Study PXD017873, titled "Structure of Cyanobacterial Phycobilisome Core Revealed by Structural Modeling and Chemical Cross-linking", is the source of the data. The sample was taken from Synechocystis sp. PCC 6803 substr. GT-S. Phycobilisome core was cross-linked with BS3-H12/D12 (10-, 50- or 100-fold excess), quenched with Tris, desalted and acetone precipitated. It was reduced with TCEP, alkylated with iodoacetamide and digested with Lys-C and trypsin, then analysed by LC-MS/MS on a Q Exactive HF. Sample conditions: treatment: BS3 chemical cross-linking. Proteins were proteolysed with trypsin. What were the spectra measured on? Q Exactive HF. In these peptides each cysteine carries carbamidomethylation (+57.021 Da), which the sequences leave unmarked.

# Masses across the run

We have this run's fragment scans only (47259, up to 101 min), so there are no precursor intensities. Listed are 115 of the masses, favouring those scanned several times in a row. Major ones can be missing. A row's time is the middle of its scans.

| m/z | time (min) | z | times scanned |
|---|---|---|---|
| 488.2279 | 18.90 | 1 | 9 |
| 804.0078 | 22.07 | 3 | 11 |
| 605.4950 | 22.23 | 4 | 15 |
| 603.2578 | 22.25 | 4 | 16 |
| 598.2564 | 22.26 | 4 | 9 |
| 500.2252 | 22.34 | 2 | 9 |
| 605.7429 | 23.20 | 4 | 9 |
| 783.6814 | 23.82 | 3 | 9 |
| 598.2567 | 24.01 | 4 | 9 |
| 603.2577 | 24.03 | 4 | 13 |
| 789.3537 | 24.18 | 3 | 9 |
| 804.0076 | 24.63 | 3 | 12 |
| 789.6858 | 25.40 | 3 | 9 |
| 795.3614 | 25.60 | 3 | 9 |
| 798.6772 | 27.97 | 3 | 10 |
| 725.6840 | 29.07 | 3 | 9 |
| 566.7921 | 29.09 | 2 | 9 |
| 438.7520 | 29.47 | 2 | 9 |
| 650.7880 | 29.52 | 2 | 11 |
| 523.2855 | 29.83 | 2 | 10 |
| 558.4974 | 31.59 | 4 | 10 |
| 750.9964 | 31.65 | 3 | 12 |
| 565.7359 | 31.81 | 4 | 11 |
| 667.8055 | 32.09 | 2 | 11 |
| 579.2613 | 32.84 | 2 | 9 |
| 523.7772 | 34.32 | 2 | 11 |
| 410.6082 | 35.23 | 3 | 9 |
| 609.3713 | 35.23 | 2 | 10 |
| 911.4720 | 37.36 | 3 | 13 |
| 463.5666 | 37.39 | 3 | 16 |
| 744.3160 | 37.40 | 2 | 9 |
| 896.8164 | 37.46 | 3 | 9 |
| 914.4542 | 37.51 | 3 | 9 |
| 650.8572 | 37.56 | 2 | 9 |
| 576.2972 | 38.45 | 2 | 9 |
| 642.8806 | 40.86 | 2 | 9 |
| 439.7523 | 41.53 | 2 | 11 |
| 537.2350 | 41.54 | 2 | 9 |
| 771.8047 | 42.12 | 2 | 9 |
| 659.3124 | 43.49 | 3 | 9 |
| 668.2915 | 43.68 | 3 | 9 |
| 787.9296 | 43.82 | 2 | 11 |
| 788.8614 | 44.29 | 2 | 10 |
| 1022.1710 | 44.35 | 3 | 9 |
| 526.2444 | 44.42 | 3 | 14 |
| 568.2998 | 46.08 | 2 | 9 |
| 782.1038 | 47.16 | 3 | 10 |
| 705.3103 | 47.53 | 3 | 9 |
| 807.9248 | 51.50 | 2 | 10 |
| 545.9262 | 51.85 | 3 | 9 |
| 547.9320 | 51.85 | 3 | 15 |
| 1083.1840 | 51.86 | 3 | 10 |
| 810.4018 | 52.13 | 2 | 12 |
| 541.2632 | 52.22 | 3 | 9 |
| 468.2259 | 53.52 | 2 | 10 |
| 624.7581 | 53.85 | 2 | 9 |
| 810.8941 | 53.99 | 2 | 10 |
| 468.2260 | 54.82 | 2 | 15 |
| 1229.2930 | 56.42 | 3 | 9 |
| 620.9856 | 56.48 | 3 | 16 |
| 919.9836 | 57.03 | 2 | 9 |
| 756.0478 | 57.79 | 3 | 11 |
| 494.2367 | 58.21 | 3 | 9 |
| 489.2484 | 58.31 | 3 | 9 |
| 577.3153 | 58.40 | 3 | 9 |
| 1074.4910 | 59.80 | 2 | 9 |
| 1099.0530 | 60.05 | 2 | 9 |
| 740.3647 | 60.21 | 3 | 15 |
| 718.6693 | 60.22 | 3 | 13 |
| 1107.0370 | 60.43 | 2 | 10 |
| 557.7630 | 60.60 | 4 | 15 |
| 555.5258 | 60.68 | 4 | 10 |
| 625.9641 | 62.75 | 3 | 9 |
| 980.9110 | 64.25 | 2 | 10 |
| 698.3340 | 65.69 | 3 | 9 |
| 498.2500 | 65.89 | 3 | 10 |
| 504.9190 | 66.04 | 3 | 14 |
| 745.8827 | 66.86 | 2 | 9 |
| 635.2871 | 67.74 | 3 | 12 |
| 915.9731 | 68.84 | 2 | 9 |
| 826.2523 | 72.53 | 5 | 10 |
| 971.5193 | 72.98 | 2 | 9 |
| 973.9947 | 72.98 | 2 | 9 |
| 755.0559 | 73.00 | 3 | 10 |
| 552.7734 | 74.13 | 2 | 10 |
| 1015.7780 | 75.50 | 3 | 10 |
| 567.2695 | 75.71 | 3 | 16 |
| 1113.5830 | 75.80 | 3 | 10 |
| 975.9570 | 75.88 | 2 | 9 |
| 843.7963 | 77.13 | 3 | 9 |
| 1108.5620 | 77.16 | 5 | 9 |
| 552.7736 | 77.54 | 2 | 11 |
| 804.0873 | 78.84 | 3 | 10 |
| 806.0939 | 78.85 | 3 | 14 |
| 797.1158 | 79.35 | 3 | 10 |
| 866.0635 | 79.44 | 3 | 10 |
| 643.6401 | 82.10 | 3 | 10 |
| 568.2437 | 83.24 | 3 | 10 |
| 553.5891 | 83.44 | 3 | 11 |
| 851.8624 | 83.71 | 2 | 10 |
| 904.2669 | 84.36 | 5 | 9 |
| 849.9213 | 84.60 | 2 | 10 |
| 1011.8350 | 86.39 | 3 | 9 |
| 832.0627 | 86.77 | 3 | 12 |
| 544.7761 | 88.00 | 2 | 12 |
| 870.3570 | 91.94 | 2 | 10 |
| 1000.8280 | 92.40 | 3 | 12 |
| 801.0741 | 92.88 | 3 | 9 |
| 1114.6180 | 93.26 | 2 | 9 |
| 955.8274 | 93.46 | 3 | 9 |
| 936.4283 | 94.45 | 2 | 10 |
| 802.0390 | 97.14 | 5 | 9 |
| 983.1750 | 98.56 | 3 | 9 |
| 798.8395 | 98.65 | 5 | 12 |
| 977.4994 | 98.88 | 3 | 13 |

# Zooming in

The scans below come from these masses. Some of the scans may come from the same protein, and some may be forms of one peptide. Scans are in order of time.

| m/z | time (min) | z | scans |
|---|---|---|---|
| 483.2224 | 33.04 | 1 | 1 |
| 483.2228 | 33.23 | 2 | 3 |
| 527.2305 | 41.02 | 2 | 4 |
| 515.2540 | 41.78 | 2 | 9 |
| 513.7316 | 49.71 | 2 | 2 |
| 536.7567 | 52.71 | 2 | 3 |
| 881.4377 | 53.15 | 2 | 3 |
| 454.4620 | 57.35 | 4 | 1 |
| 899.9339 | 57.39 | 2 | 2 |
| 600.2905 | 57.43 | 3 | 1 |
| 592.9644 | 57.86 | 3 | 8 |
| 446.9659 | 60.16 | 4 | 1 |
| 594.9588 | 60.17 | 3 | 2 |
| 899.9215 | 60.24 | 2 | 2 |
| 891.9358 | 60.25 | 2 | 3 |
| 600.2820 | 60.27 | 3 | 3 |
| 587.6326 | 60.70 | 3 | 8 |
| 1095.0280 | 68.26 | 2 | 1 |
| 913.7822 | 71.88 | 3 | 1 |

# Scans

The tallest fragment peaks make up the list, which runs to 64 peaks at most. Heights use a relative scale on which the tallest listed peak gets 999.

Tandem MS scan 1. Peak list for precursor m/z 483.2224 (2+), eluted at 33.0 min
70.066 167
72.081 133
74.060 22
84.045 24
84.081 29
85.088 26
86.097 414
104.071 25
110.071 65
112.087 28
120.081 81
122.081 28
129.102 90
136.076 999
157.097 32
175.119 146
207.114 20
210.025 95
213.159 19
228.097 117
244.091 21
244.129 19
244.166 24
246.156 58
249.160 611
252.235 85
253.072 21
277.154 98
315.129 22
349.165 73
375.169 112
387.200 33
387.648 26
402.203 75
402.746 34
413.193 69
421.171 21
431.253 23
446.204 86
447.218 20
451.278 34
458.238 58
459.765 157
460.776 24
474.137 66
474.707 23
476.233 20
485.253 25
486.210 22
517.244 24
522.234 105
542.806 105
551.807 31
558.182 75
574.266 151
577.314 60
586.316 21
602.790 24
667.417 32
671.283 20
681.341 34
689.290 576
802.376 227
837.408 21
What it could be:
* YLDGAAMD(-18.01)K - good, 85%
* something else - speculative, 15%
Peak assignments: Imm-K-NH3 = 84.081, Imm-L/I = 86.097, y1-H2O+ = 129.102, Imm-Y = 136.076, internal-DGA = 244.091, y2+ = 244.129, a2+ = 249.160, b2+ = 277.154, internal-DGAA = 315.129, y3+ = 375.169, y4+ = 446.204, p-NH3++ = 474.707, y5+ = 517.244, y6+ = 574.266, y7-H2O+ = 671.283, y7+ = 689.290, y8+ = 802.376

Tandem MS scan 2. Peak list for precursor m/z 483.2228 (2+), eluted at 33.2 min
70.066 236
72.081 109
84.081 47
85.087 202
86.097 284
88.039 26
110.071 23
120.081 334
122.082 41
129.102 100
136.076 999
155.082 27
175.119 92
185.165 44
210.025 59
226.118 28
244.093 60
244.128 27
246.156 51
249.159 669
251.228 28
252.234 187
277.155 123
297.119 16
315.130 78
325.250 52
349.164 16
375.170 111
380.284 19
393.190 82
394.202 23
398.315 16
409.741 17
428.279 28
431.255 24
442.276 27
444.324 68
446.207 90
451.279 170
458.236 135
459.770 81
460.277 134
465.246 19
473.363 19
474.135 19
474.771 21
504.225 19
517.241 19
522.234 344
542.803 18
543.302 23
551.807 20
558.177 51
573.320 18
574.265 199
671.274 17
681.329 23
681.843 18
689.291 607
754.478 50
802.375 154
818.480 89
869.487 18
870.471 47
The same precursor as scan 1 and at about the same time. Shared peaks include scan 1's b2+, y2+, y3+, y4+, y5+, y6+, y7+ and y8+.
What it could be:
* YLDGAAMD(-18.01)K - good, 90%
Peak assignments: Imm-K-NH3 = 84.081, Imm-L/I = 86.097, Imm-D = 88.039, y1-H2O+ = 129.102, Imm-Y = 136.076, y2-H2O+ = 226.118, internal-DGA = 244.093, y2+ = 244.128, a2+ = 249.159, b2+ = 277.155, internal-DGAA = 315.130, y3+ = 375.170, y4+ = 446.207, y5+ = 517.241, y6+ = 574.265, y7-H2O+ = 671.274, y7+ = 689.291, y8+ = 802.375

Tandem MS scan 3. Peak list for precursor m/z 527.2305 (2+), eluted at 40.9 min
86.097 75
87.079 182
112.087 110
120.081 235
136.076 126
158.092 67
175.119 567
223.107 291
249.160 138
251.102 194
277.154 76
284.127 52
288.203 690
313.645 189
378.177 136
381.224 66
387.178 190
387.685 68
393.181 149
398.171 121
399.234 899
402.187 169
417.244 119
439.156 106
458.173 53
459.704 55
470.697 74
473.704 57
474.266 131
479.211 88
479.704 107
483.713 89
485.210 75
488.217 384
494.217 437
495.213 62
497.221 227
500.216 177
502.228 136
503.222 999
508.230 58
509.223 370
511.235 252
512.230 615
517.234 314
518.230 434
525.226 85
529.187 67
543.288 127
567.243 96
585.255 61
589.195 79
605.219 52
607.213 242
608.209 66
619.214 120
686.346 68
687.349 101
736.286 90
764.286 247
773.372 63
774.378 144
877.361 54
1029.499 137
What it could be: no peptide assigned

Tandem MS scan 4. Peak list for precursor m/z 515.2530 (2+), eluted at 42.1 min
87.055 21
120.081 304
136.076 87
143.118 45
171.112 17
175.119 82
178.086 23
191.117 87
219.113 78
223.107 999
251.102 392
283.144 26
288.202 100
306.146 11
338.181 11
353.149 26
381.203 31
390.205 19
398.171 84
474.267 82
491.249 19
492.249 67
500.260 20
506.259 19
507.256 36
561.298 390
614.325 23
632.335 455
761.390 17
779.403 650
What it could be:
* SYFASGELR - firm, 99%
Peak assignments: Imm-F = 120.081, Imm-Y = 136.076, y1+ = 175.119, internal-FA-CO = 191.117, internal-FA = 219.113, a2+ = 223.107, b2+ = 251.102, y2+ = 288.202, internal-FAS = 306.146, y7-H2O++ = 381.203, y7++ = 390.205, b3+ = 398.171, y4+ = 474.267, y5+ = 561.298, y6-H2O+ = 614.325, y6+ = 632.335, y7-H2O+ = 761.390, y7+ = 779.403

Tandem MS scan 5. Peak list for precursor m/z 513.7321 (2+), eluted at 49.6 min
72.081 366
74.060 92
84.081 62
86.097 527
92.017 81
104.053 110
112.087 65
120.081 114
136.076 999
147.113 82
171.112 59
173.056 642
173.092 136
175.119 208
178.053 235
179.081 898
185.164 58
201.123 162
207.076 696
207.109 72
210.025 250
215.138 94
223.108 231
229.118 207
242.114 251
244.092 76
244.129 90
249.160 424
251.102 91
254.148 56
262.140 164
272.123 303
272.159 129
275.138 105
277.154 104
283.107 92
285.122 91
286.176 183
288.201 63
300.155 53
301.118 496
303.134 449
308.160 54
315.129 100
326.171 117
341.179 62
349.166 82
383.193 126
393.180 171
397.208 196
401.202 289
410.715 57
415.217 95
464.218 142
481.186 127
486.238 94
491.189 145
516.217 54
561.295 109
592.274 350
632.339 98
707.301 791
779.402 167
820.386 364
What it could be:
* (+43.01)-YLDGAAMDK - good, 90%
Peak assignments: Imm-K-NH3 = 84.081, Imm-L/I = 86.097, Imm-M = 104.053, Imm-Y = 136.076, y1+ = 147.113, internal-DG = 173.056, a1+ = 179.081, internal-LD-CO = 201.123, b1+ = 207.076, internal-LD = 229.118, internal-DGA = 244.092, y2-H2O+ = 244.129, y2+ = 262.140, internal-DGAA = 315.129, y3+ = 393.180, y4+ = 464.218, y6+ = 592.274, y7+ = 707.301, y8+ = 820.386

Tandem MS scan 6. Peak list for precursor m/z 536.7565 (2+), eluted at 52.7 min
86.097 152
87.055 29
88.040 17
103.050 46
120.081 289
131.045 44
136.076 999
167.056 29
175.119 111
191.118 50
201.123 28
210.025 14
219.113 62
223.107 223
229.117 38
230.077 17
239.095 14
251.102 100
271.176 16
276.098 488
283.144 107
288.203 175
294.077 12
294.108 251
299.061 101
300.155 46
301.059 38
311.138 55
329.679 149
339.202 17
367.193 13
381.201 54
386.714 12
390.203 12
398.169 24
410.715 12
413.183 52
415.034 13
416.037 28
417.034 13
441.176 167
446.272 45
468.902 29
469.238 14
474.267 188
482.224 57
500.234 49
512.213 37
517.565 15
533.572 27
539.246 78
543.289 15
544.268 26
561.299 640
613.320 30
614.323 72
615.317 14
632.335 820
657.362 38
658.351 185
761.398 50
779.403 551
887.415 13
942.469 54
Relative to scan 4, this peptide measures about 43.01 Da heavier. Recurring here: that scan's y1+, y2+, y4+, y5+, y6+, y7+ and y7++. Moved by the same mass: scan 4's b2+ to 294.108, b3+ to 441.176.
What it could be:
* (+43.01)-SYFASGELR - good, 90%
Peak assignments: Imm-L/I = 86.097, a1+ = 103.050, Imm-F = 120.081, b1+ = 131.045, Imm-Y = 136.076, y1+ = 175.119, internal-FA-CO = 191.118, internal-FA = 219.113, y2-NH3+ = 271.176, b2-H2O+ = 276.098, internal-YF-CO = 283.144, y2+ = 288.203, b2+ = 294.108, internal-GEL = 300.155, internal-YF = 311.138, y7-H2O++ = 381.201, y7++ = 390.203, a3+ = 413.183, b3+ = 441.176, y4+ = 474.267, b4+ = 512.213, y5-H2O+ = 543.289, y5-NH3+ = 544.268, y5+ = 561.299, y6-H2O+ = 614.323, y6+ = 632.335, y7-H2O+ = 761.398, y7+ = 779.403, y8+ = 942.469

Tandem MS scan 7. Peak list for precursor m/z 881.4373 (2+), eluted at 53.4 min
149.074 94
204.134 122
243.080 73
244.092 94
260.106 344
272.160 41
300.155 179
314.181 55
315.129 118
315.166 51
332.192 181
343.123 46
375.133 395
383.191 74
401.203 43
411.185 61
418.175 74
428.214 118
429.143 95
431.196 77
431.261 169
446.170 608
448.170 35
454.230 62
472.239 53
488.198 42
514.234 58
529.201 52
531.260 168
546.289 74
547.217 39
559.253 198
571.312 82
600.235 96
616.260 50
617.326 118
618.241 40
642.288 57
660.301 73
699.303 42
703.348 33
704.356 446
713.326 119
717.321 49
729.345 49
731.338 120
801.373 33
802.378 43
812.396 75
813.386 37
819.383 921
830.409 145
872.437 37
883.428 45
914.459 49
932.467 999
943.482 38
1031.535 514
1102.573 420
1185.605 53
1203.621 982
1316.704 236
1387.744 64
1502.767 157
What it could be:
* MQDAITAVIN(+0.98)SADVQGK - firm, 99%
Peak assignments: y2+ = 204.134, b2-NH3+ = 243.080, internal-QD = 244.092, b2+ = 260.106, internal-TAV = 272.160, internal-DAI = 300.155, y3-H2O+ = 314.181, internal-QDA = 315.129, y3-NH3+ = 315.166, y3+ = 332.192, b3+ = 375.133, internal-DAIT = 401.203, a4+ = 418.175, internal-QDAI = 428.214, b4-NH3+ = 429.143, y4+ = 431.261, b4+ = 446.170, a5+ = 531.260, y5+ = 546.289, b5+ = 559.253, y6+ = 617.326, b6-H2O+ = 642.288, b6+ = 660.301, a7+ = 703.348, y7+ = 704.356, b7-H2O+ = 713.326, b7+ = 731.338, y8-H2O+ = 801.373, b8-H2O+ = 812.396, b8-NH3+ = 813.386, y8+ = 819.383, b8+ = 830.409, p-H2O++ = 872.437, y9-H2O+ = 914.459, y9+ = 932.467, b9+ = 943.482, y10+ = 1031.535, y11+ = 1102.573, y12-H2O+ = 1185.605, y12+ = 1203.621, y13+ = 1316.704, y14+ = 1387.744, y15+ = 1502.767

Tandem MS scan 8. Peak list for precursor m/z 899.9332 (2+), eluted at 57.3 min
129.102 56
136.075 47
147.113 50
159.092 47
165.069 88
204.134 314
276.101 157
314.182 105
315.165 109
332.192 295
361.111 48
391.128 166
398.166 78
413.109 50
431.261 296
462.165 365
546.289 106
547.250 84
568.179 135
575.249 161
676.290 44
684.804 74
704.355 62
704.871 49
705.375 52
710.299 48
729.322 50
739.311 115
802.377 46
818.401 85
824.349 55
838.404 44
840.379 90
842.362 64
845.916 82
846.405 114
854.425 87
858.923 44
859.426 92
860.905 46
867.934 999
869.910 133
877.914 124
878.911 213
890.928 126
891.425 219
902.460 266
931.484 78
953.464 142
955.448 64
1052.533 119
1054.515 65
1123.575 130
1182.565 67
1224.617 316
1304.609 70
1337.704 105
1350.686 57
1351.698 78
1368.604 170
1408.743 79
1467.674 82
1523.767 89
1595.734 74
What it could be: no reliable match

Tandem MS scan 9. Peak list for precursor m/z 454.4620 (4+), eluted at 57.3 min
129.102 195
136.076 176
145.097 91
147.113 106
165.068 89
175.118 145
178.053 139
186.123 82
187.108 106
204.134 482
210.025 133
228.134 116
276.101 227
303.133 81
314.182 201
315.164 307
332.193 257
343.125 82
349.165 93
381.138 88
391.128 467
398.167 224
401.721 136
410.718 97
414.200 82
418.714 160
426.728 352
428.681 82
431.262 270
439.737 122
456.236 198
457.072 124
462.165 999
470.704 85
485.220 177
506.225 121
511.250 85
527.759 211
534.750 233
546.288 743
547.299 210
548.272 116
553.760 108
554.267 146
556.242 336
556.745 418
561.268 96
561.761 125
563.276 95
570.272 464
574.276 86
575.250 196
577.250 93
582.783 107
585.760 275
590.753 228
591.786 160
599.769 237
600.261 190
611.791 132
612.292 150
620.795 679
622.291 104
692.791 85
Against scan 7, this peptide measures about 52.96 Da heavier. The peaks in common include that scan's y2+, y3+ and y4+.
What it could be:
* M(+15.99)QDAITAVINSADVQGK with a calcium ion in place of two protons (+37.947 Da) (unlocalised) - good, 90%
Peak assignments: y1-H2O+ = 129.102, y1+ = 147.113, y2-H2O+ = 186.123, y2-NH3+ = 187.108, y2+ = 204.134, internal-IN = 228.134, b2+ = 276.101, y3-H2O+ = 314.182, y3-NH3+ = 315.164, y3+ = 332.193, b3+ = 391.128, b4-CH4SO+ = 398.167, y8++ = 428.681, y4+ = 431.262, b4+ = 462.165, y9++ = 485.220, b5-CH4SO+ = 511.250, y10++ = 534.750, y11-H2O++ = 561.268, y11-NH3++ = 561.761, y11++ = 570.272, b5+ = 575.250, y12-H2O++ = 611.791, y12-H2O++ M+1 = 612.292, y12++ = 620.795

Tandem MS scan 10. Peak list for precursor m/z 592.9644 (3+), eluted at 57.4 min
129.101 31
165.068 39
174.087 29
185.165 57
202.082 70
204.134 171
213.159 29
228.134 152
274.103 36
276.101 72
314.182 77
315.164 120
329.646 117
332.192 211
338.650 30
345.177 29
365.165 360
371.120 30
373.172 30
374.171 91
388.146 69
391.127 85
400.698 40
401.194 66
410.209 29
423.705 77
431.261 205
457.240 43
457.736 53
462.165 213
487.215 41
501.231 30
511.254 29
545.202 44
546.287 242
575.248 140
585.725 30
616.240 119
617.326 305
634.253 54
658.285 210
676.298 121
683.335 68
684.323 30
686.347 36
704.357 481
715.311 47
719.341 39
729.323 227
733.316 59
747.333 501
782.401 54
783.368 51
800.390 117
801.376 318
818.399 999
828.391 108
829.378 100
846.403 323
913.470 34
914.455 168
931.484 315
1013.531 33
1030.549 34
Relative to scan 9, this peptide measures about 37.95 Da lighter. Shared peaks include scan 9's b2+, b3+, b4+, b5+, y2+, y3+ and y4+.
What it could be:
* M(+15.99)QDAITAVINSADVQGK - firm, 99%
Peak assignments: y1-H2O+ = 129.101, internal-NS-CO = 174.087, internal-VI-CO = 185.165, internal-NS = 202.082, y2+ = 204.134, internal-VI = 213.159, internal-IN = 228.134, internal-SAD = 274.103, b2+ = 276.101, y3-H2O+ = 314.182, y3-NH3+ = 315.164, y3+ = 332.192, internal-SADV = 373.172, internal-NSAD = 388.146, b3+ = 391.127, y8-H2O++ = 400.698, y8-NH3++ = 401.194, y4+ = 431.261, y9-H2O++ = 457.240, y9-NH3++ = 457.736, b4+ = 462.165, b5-CH4SO+ = 511.254, y5+ = 546.287, b5+ = 575.248, y6+ = 617.326, b6-H2O+ = 658.285, b6+ = 676.298, b7-CH4SO+ = 683.335, y7-H2O+ = 686.347, y7+ = 704.357, a7+ = 719.341, b7-H2O+ = 729.323, b7+ = 747.333, b8-CH4SO+ = 782.401, y8-H2O+ = 800.390, y8-NH3+ = 801.376, y8+ = 818.399, b8-H2O+ = 828.391, b8-NH3+ = 829.378, b8+ = 846.403, y9-H2O+ = 913.470, y9-NH3+ = 914.455, y9+ = 931.484, y10-NH3+ = 1013.531, y10+ = 1030.549

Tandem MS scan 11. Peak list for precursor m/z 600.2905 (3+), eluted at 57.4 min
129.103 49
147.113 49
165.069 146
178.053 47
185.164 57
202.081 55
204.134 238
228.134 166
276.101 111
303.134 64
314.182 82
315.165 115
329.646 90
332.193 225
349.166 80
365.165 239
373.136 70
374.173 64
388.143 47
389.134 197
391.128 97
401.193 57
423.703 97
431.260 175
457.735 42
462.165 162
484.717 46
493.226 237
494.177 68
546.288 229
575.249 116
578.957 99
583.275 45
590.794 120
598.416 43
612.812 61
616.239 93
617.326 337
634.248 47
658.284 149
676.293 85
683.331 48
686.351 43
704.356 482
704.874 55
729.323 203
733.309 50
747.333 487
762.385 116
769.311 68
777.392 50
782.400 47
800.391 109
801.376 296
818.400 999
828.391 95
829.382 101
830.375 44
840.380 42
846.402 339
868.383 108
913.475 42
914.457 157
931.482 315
What it could be: unidentified

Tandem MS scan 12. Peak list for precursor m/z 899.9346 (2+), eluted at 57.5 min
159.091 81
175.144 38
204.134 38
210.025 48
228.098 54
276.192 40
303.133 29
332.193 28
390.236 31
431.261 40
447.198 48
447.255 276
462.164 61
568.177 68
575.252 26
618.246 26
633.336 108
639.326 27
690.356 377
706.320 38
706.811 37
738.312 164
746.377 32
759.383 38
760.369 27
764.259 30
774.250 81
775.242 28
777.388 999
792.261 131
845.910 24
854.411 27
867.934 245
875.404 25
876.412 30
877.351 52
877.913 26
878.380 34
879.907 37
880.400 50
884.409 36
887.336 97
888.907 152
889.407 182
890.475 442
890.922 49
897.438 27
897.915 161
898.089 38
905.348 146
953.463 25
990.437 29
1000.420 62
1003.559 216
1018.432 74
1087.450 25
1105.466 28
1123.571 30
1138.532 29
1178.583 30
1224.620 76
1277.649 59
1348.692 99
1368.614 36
What it could be:
* M(+15.99)QDAITAVINSADVQGK, carrying a sodium ion in place of a proton (+21.982 Da) at an undetermined site - tentative, 40%
* something else - tentative, 60%
Peak assignments: y2+ = 204.134, y3+ = 332.193, y4+ = 431.261, b4+ = 462.164, b5+ = 575.252, p-CH4SO++ = 867.934, p-H2O++ = 890.922, y9+ = 953.463, y11+ = 1123.571, y12+ = 1224.620, b13+ = 1368.614

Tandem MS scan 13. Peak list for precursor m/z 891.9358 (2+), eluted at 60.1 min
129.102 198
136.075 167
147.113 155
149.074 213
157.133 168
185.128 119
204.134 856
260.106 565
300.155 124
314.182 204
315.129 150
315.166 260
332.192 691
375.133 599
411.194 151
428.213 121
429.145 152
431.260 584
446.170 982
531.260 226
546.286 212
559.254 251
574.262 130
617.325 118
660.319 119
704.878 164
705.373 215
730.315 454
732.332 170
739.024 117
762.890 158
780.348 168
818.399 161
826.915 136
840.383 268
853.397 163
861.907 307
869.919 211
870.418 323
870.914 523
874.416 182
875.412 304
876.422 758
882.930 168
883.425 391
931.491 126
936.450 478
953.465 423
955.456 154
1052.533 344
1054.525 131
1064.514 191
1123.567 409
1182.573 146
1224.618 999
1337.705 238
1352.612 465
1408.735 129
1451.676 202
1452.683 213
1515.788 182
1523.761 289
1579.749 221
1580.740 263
What it could be: unidentified

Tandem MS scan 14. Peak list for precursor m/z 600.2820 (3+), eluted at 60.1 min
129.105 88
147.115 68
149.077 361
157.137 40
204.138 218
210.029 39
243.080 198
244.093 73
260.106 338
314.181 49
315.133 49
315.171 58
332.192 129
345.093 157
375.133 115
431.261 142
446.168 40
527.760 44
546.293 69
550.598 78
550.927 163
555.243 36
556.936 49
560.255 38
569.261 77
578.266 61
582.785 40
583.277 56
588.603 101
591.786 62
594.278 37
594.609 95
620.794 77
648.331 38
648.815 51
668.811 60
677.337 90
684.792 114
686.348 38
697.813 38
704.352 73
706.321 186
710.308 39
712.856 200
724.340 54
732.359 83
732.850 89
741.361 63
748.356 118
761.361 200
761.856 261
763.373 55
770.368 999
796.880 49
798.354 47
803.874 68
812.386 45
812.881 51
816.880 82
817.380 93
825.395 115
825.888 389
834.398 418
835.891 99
What it could be: no confident match

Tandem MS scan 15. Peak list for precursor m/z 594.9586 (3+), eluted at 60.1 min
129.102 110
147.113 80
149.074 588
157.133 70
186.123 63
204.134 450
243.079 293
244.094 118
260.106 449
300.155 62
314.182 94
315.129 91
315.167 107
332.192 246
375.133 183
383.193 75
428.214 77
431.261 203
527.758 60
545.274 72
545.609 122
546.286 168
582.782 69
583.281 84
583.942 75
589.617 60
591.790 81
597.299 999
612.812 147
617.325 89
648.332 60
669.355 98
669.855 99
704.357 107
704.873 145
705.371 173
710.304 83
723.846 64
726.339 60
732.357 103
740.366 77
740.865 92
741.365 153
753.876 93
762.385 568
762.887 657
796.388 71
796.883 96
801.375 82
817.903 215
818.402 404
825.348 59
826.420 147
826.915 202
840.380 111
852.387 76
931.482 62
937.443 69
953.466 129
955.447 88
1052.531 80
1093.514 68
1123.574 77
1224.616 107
What it could be: unassigned

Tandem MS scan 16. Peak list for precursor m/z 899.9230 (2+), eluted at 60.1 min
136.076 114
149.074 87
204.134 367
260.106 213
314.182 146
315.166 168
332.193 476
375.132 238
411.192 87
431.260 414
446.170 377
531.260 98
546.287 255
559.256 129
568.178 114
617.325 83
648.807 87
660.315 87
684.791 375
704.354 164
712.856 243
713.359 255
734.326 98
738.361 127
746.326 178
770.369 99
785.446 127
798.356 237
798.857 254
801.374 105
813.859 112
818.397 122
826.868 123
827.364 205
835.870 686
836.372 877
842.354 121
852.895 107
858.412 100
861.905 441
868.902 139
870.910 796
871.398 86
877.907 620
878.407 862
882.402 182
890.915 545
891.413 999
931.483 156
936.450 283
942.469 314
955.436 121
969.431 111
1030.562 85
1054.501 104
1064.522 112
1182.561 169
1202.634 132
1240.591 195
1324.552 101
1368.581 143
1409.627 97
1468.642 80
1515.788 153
What it could be: unknown

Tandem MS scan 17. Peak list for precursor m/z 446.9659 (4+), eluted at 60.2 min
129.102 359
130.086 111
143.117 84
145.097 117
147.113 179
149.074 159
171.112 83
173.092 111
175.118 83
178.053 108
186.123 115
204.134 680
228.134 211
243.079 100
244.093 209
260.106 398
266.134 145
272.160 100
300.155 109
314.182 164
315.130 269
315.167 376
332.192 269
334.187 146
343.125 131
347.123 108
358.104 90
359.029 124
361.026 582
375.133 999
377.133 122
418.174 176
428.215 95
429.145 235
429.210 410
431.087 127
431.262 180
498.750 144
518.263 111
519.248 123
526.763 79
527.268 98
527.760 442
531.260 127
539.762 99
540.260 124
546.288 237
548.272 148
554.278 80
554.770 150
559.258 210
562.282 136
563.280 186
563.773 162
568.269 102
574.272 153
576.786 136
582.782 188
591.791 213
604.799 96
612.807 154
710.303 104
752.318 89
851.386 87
Compared with scan 10, the neutral mass is about 7.96 Da heavier. Recurring here: that scan's y2+, y3+ and y4+.
What it could be:
* MQDAITAVINSADVQGK with an aluminium ion in place of three protons (+23.958 Da) (unlocalised) - good, 90%
Peak assignments: y1-H2O+ = 129.102, y1-NH3+ = 130.086, internal-AV-CO = 143.117, internal-TA-CO = 145.097, y1+ = 147.113, internal-AV = 171.112, internal-TA = 173.092, y2-H2O+ = 186.123, y2+ = 204.134, internal-IN = 228.134, b2-NH3+ = 243.079, internal-QD = 244.093, b2+ = 260.106, internal-TAV = 272.160, internal-DAI = 300.155, y3-H2O+ = 314.182, internal-QDA = 315.130, y3-NH3+ = 315.167, y3+ = 332.192, b3-NH3+ = 358.104, b3+ = 375.133, internal-QDAI = 428.215, b4-NH3+ = 429.145, y4+ = 431.262, y10-NH3++ = 519.248, y10++ = 527.760, a5+ = 531.260, y11-H2O++ = 554.278, y11-NH3++ = 554.770, b5+ = 559.258, y11++ = 563.280, y12-H2O++ = 604.799, y7-H2O+ = 710.303

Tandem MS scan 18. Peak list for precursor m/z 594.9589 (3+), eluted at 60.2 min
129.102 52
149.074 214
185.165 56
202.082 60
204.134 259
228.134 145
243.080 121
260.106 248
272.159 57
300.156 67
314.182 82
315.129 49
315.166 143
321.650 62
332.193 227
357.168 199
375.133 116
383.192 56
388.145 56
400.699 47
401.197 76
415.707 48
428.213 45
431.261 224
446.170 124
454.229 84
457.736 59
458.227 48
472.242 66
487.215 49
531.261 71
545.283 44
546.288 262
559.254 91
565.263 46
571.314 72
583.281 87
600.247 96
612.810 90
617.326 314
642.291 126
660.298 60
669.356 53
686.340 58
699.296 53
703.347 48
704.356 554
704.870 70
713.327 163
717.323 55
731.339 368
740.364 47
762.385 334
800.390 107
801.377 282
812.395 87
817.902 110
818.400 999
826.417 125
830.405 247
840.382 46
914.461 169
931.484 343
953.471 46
What it could be: not identified

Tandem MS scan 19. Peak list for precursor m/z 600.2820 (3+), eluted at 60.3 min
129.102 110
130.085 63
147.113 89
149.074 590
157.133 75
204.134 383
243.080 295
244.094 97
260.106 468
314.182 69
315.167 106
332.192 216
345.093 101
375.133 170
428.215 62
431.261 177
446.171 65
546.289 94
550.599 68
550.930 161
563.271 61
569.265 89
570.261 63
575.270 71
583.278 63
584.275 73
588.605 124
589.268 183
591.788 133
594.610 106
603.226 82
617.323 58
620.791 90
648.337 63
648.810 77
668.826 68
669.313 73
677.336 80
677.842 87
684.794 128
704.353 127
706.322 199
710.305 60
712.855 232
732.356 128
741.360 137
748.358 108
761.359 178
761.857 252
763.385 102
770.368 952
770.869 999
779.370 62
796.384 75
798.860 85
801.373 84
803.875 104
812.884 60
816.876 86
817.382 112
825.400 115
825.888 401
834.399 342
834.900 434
What it could be: no reliable match

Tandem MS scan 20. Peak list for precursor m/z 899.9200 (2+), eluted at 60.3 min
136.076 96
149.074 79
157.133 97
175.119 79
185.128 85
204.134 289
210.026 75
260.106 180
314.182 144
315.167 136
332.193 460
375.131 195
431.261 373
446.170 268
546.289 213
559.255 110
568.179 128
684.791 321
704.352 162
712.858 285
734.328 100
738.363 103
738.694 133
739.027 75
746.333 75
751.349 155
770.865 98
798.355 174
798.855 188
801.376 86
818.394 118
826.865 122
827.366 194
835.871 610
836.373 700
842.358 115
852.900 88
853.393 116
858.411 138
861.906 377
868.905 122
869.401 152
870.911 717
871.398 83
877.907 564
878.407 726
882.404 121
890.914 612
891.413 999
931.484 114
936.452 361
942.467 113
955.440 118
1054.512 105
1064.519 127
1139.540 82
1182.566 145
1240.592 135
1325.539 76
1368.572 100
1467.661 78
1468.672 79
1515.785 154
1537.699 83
What it could be: unassigned

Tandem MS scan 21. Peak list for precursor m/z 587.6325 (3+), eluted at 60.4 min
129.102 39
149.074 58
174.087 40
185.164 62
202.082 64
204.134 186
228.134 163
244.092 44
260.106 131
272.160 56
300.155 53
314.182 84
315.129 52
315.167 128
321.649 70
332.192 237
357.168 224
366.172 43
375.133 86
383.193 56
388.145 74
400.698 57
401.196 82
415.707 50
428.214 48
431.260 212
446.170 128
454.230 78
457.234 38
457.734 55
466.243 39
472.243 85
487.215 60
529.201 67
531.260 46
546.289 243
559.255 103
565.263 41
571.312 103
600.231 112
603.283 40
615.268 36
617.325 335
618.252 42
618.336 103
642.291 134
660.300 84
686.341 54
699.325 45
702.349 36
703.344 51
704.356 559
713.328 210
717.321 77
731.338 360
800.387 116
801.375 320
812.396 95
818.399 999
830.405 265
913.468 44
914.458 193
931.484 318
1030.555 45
Compared with scan 7, this peptide measures about 0.98 Da lighter. Recurring here: scan 7's b7+, b8+, y2+, y3+, y4+, y5+, y6+ and y7+. Shifted by that mass: scan 7's y8+ to 818.399, y9+ to 931.484, y10+ to 1030.555.
What it could be:
* MQDAITAVINSADVQGK - firm, 99%
Peak assignments: y1-H2O+ = 129.102, internal-NS-CO = 174.087, internal-NS = 202.082, y2+ = 204.134, internal-IN = 228.134, internal-QD = 244.092, b2+ = 260.106, internal-TAV = 272.160, internal-DAI = 300.155, y3-H2O+ = 314.182, internal-QDA = 315.129, y3-NH3+ = 315.167, y3+ = 332.192, b3+ = 375.133, internal-NSAD = 388.145, y8-H2O++ = 400.698, internal-QDAI = 428.214, y4+ = 431.260, b4+ = 446.170, y9-NH3++ = 457.734, y9++ = 466.243, a5+ = 531.260, y5+ = 546.289, b5+ = 559.255, y6+ = 617.325, b6-H2O+ = 642.291, b6+ = 660.300, y7-H2O+ = 686.341, a7+ = 703.344, y7+ = 704.356, b7-H2O+ = 713.328, b7+ = 731.338, y8-H2O+ = 800.387, y8-NH3+ = 801.375, b8-H2O+ = 812.396, y8+ = 818.399, b8+ = 830.405, y9-H2O+ = 913.468, y9-NH3+ = 914.458, y9+ = 931.484, y10+ = 1030.555

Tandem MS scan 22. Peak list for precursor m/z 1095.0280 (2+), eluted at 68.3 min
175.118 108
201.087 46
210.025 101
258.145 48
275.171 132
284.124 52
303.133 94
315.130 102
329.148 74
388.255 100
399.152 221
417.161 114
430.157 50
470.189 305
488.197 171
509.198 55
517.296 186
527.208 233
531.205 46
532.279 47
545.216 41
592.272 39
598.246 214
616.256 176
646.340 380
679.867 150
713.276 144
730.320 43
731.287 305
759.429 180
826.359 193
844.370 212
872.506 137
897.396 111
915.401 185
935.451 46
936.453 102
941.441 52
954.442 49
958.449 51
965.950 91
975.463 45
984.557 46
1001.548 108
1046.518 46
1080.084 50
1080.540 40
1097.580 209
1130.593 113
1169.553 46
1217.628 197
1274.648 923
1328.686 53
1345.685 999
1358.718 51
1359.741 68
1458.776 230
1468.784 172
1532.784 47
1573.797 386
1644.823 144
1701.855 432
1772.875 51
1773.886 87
What it could be:
* EATDAGADIAGSEELIEEIQK - firm, 99%
Peak assignments: b2+ = 201.087, y2-NH3+ = 258.145, y2+ = 275.171, b3-H2O+ = 284.124, internal-DAGA = 315.130, y3+ = 388.255, b4-H2O+ = 399.152, b4+ = 417.161, b5-H2O+ = 470.189, b5+ = 488.197, y4+ = 517.296, b6-H2O+ = 527.208, b6+ = 545.216, b7-H2O+ = 598.246, b7+ = 616.256, y5+ = 646.340, b8-H2O+ = 713.276, b8+ = 731.287, y6+ = 759.429, b9-H2O+ = 826.359, b9+ = 844.370, y7+ = 872.506, b10-H2O+ = 897.396, b10+ = 915.401, y18-H2O++ = 935.451, y8+ = 1001.548, y9+ = 1130.593, y10+ = 1217.628, y11+ = 1274.648, y12+ = 1345.685, y13+ = 1458.776, y14+ = 1573.797, y15+ = 1644.823, y16+ = 1701.855, y17+ = 1772.875, y17+ M+1 = 1773.886

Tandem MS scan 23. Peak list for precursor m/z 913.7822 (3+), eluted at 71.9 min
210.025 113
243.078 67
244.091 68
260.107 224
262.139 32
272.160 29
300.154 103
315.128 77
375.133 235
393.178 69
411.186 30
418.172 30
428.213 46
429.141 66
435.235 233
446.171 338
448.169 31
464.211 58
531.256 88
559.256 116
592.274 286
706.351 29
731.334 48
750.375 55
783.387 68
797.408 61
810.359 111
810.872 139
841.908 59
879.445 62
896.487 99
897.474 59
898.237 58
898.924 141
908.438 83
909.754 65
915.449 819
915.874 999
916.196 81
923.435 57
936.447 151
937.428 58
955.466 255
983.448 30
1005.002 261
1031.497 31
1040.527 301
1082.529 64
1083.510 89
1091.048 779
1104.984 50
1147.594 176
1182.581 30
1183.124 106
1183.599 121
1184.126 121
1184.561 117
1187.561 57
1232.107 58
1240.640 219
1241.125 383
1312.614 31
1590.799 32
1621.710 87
Against scan 21, this peptide measures about 978.45 Da heavier. Shared peaks include scan 21's b2+, b3+, b4+, b5+ and b7+. Shifted by that mass, divided by the ion's charge: scan 21's y2+ to 1182.581 (y11+ here), y9++ to 955.466 (y18++ here).
What it could be:
* MQDAITAVINSADVQGK(+14.02)YLDGAAMDK - fair, 80%
* something else - speculative, 20%
Peak assignments: b2-NH3+ = 243.078, internal-QD = 244.091, b2+ = 260.107, y2+ = 262.139, internal-TAV = 272.160, internal-DAI = 300.154, internal-QDA = 315.128, b3+ = 375.133, y3+ = 393.178, a4+ = 418.172, internal-QDAI = 428.213, b4-NH3+ = 429.141, b4+ = 446.171, y4+ = 464.211, a5+ = 531.256, b5+ = 559.256, y6+ = 592.274, b7+ = 731.334, y16++ = 841.908, y17++ = 898.924, y18++ = 955.466, y9+ = 983.448, y19++ = 1005.002, y20++ = 1040.527, y21-NH3++ = 1082.529, y21++ = 1091.048, y22++ = 1147.594, y11+ = 1182.581, y23++ = 1183.124, y24-NH3++ = 1232.107, y24++ = 1240.640, b13-H2O+ = 1312.614

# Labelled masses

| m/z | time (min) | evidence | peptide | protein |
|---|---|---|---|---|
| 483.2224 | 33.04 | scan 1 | YLDGAAMD(-18.01)K | apcB |
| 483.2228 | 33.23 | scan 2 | YLDGAAMD(-18.01)K | apcB |
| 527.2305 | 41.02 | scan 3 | unlabelled | - |
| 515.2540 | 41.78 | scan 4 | SYFASGELR | apcB |
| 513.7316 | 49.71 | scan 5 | (+43.01)-YLDGAAMDK | apcB |
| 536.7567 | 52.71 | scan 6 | (+43.01)-SYFASGELR | apcB |
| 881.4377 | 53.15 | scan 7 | MQDAITAVIN(+0.98)SADVQGK | apcB |
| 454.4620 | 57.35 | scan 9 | M(+15.99)QDAITAVINSADVQGK with a calcium ion in place of two protons (+37.947 Da) (unlocalised) | apcB |
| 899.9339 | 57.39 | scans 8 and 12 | M(+15.99)QDAITAVINSADVQGK + a sodium ion in place of a proton (+21.982 Da) (site open) (only a guess) | apcB, if the peptide is right |
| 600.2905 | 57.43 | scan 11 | unlabelled | - |
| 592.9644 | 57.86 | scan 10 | M(+15.99)QDAITAVINSADVQGK | apcB |
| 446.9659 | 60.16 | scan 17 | MQDAITAVINSADVQGK plus an aluminium ion in place of three protons (+23.958 Da), site not determined | apcB |
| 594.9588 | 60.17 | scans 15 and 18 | unlabelled | - |
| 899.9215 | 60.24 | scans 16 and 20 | unlabelled | - |
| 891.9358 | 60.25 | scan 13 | unlabelled | - |
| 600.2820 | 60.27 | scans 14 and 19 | unlabelled | - |
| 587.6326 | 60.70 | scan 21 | MQDAITAVINSADVQGK | apcB |
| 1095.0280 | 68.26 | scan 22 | EATDAGADIAGSEELIEEIQK | rplA |
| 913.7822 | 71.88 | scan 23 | MQDAITAVINSADVQGK(+14.02)YLDGAAMDK (uncertain) | apcB, if the peptide is right |

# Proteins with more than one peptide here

- Scans 1, 2, 4, 5, 6, 7, 9, 10, 17 and 21: 3 peptides of Allophycocyanin beta chain (apcB, Q01952). These scans cover residues 1-26 and 29-37 of its 161 residues. Scans 12 and 23 may belong here too.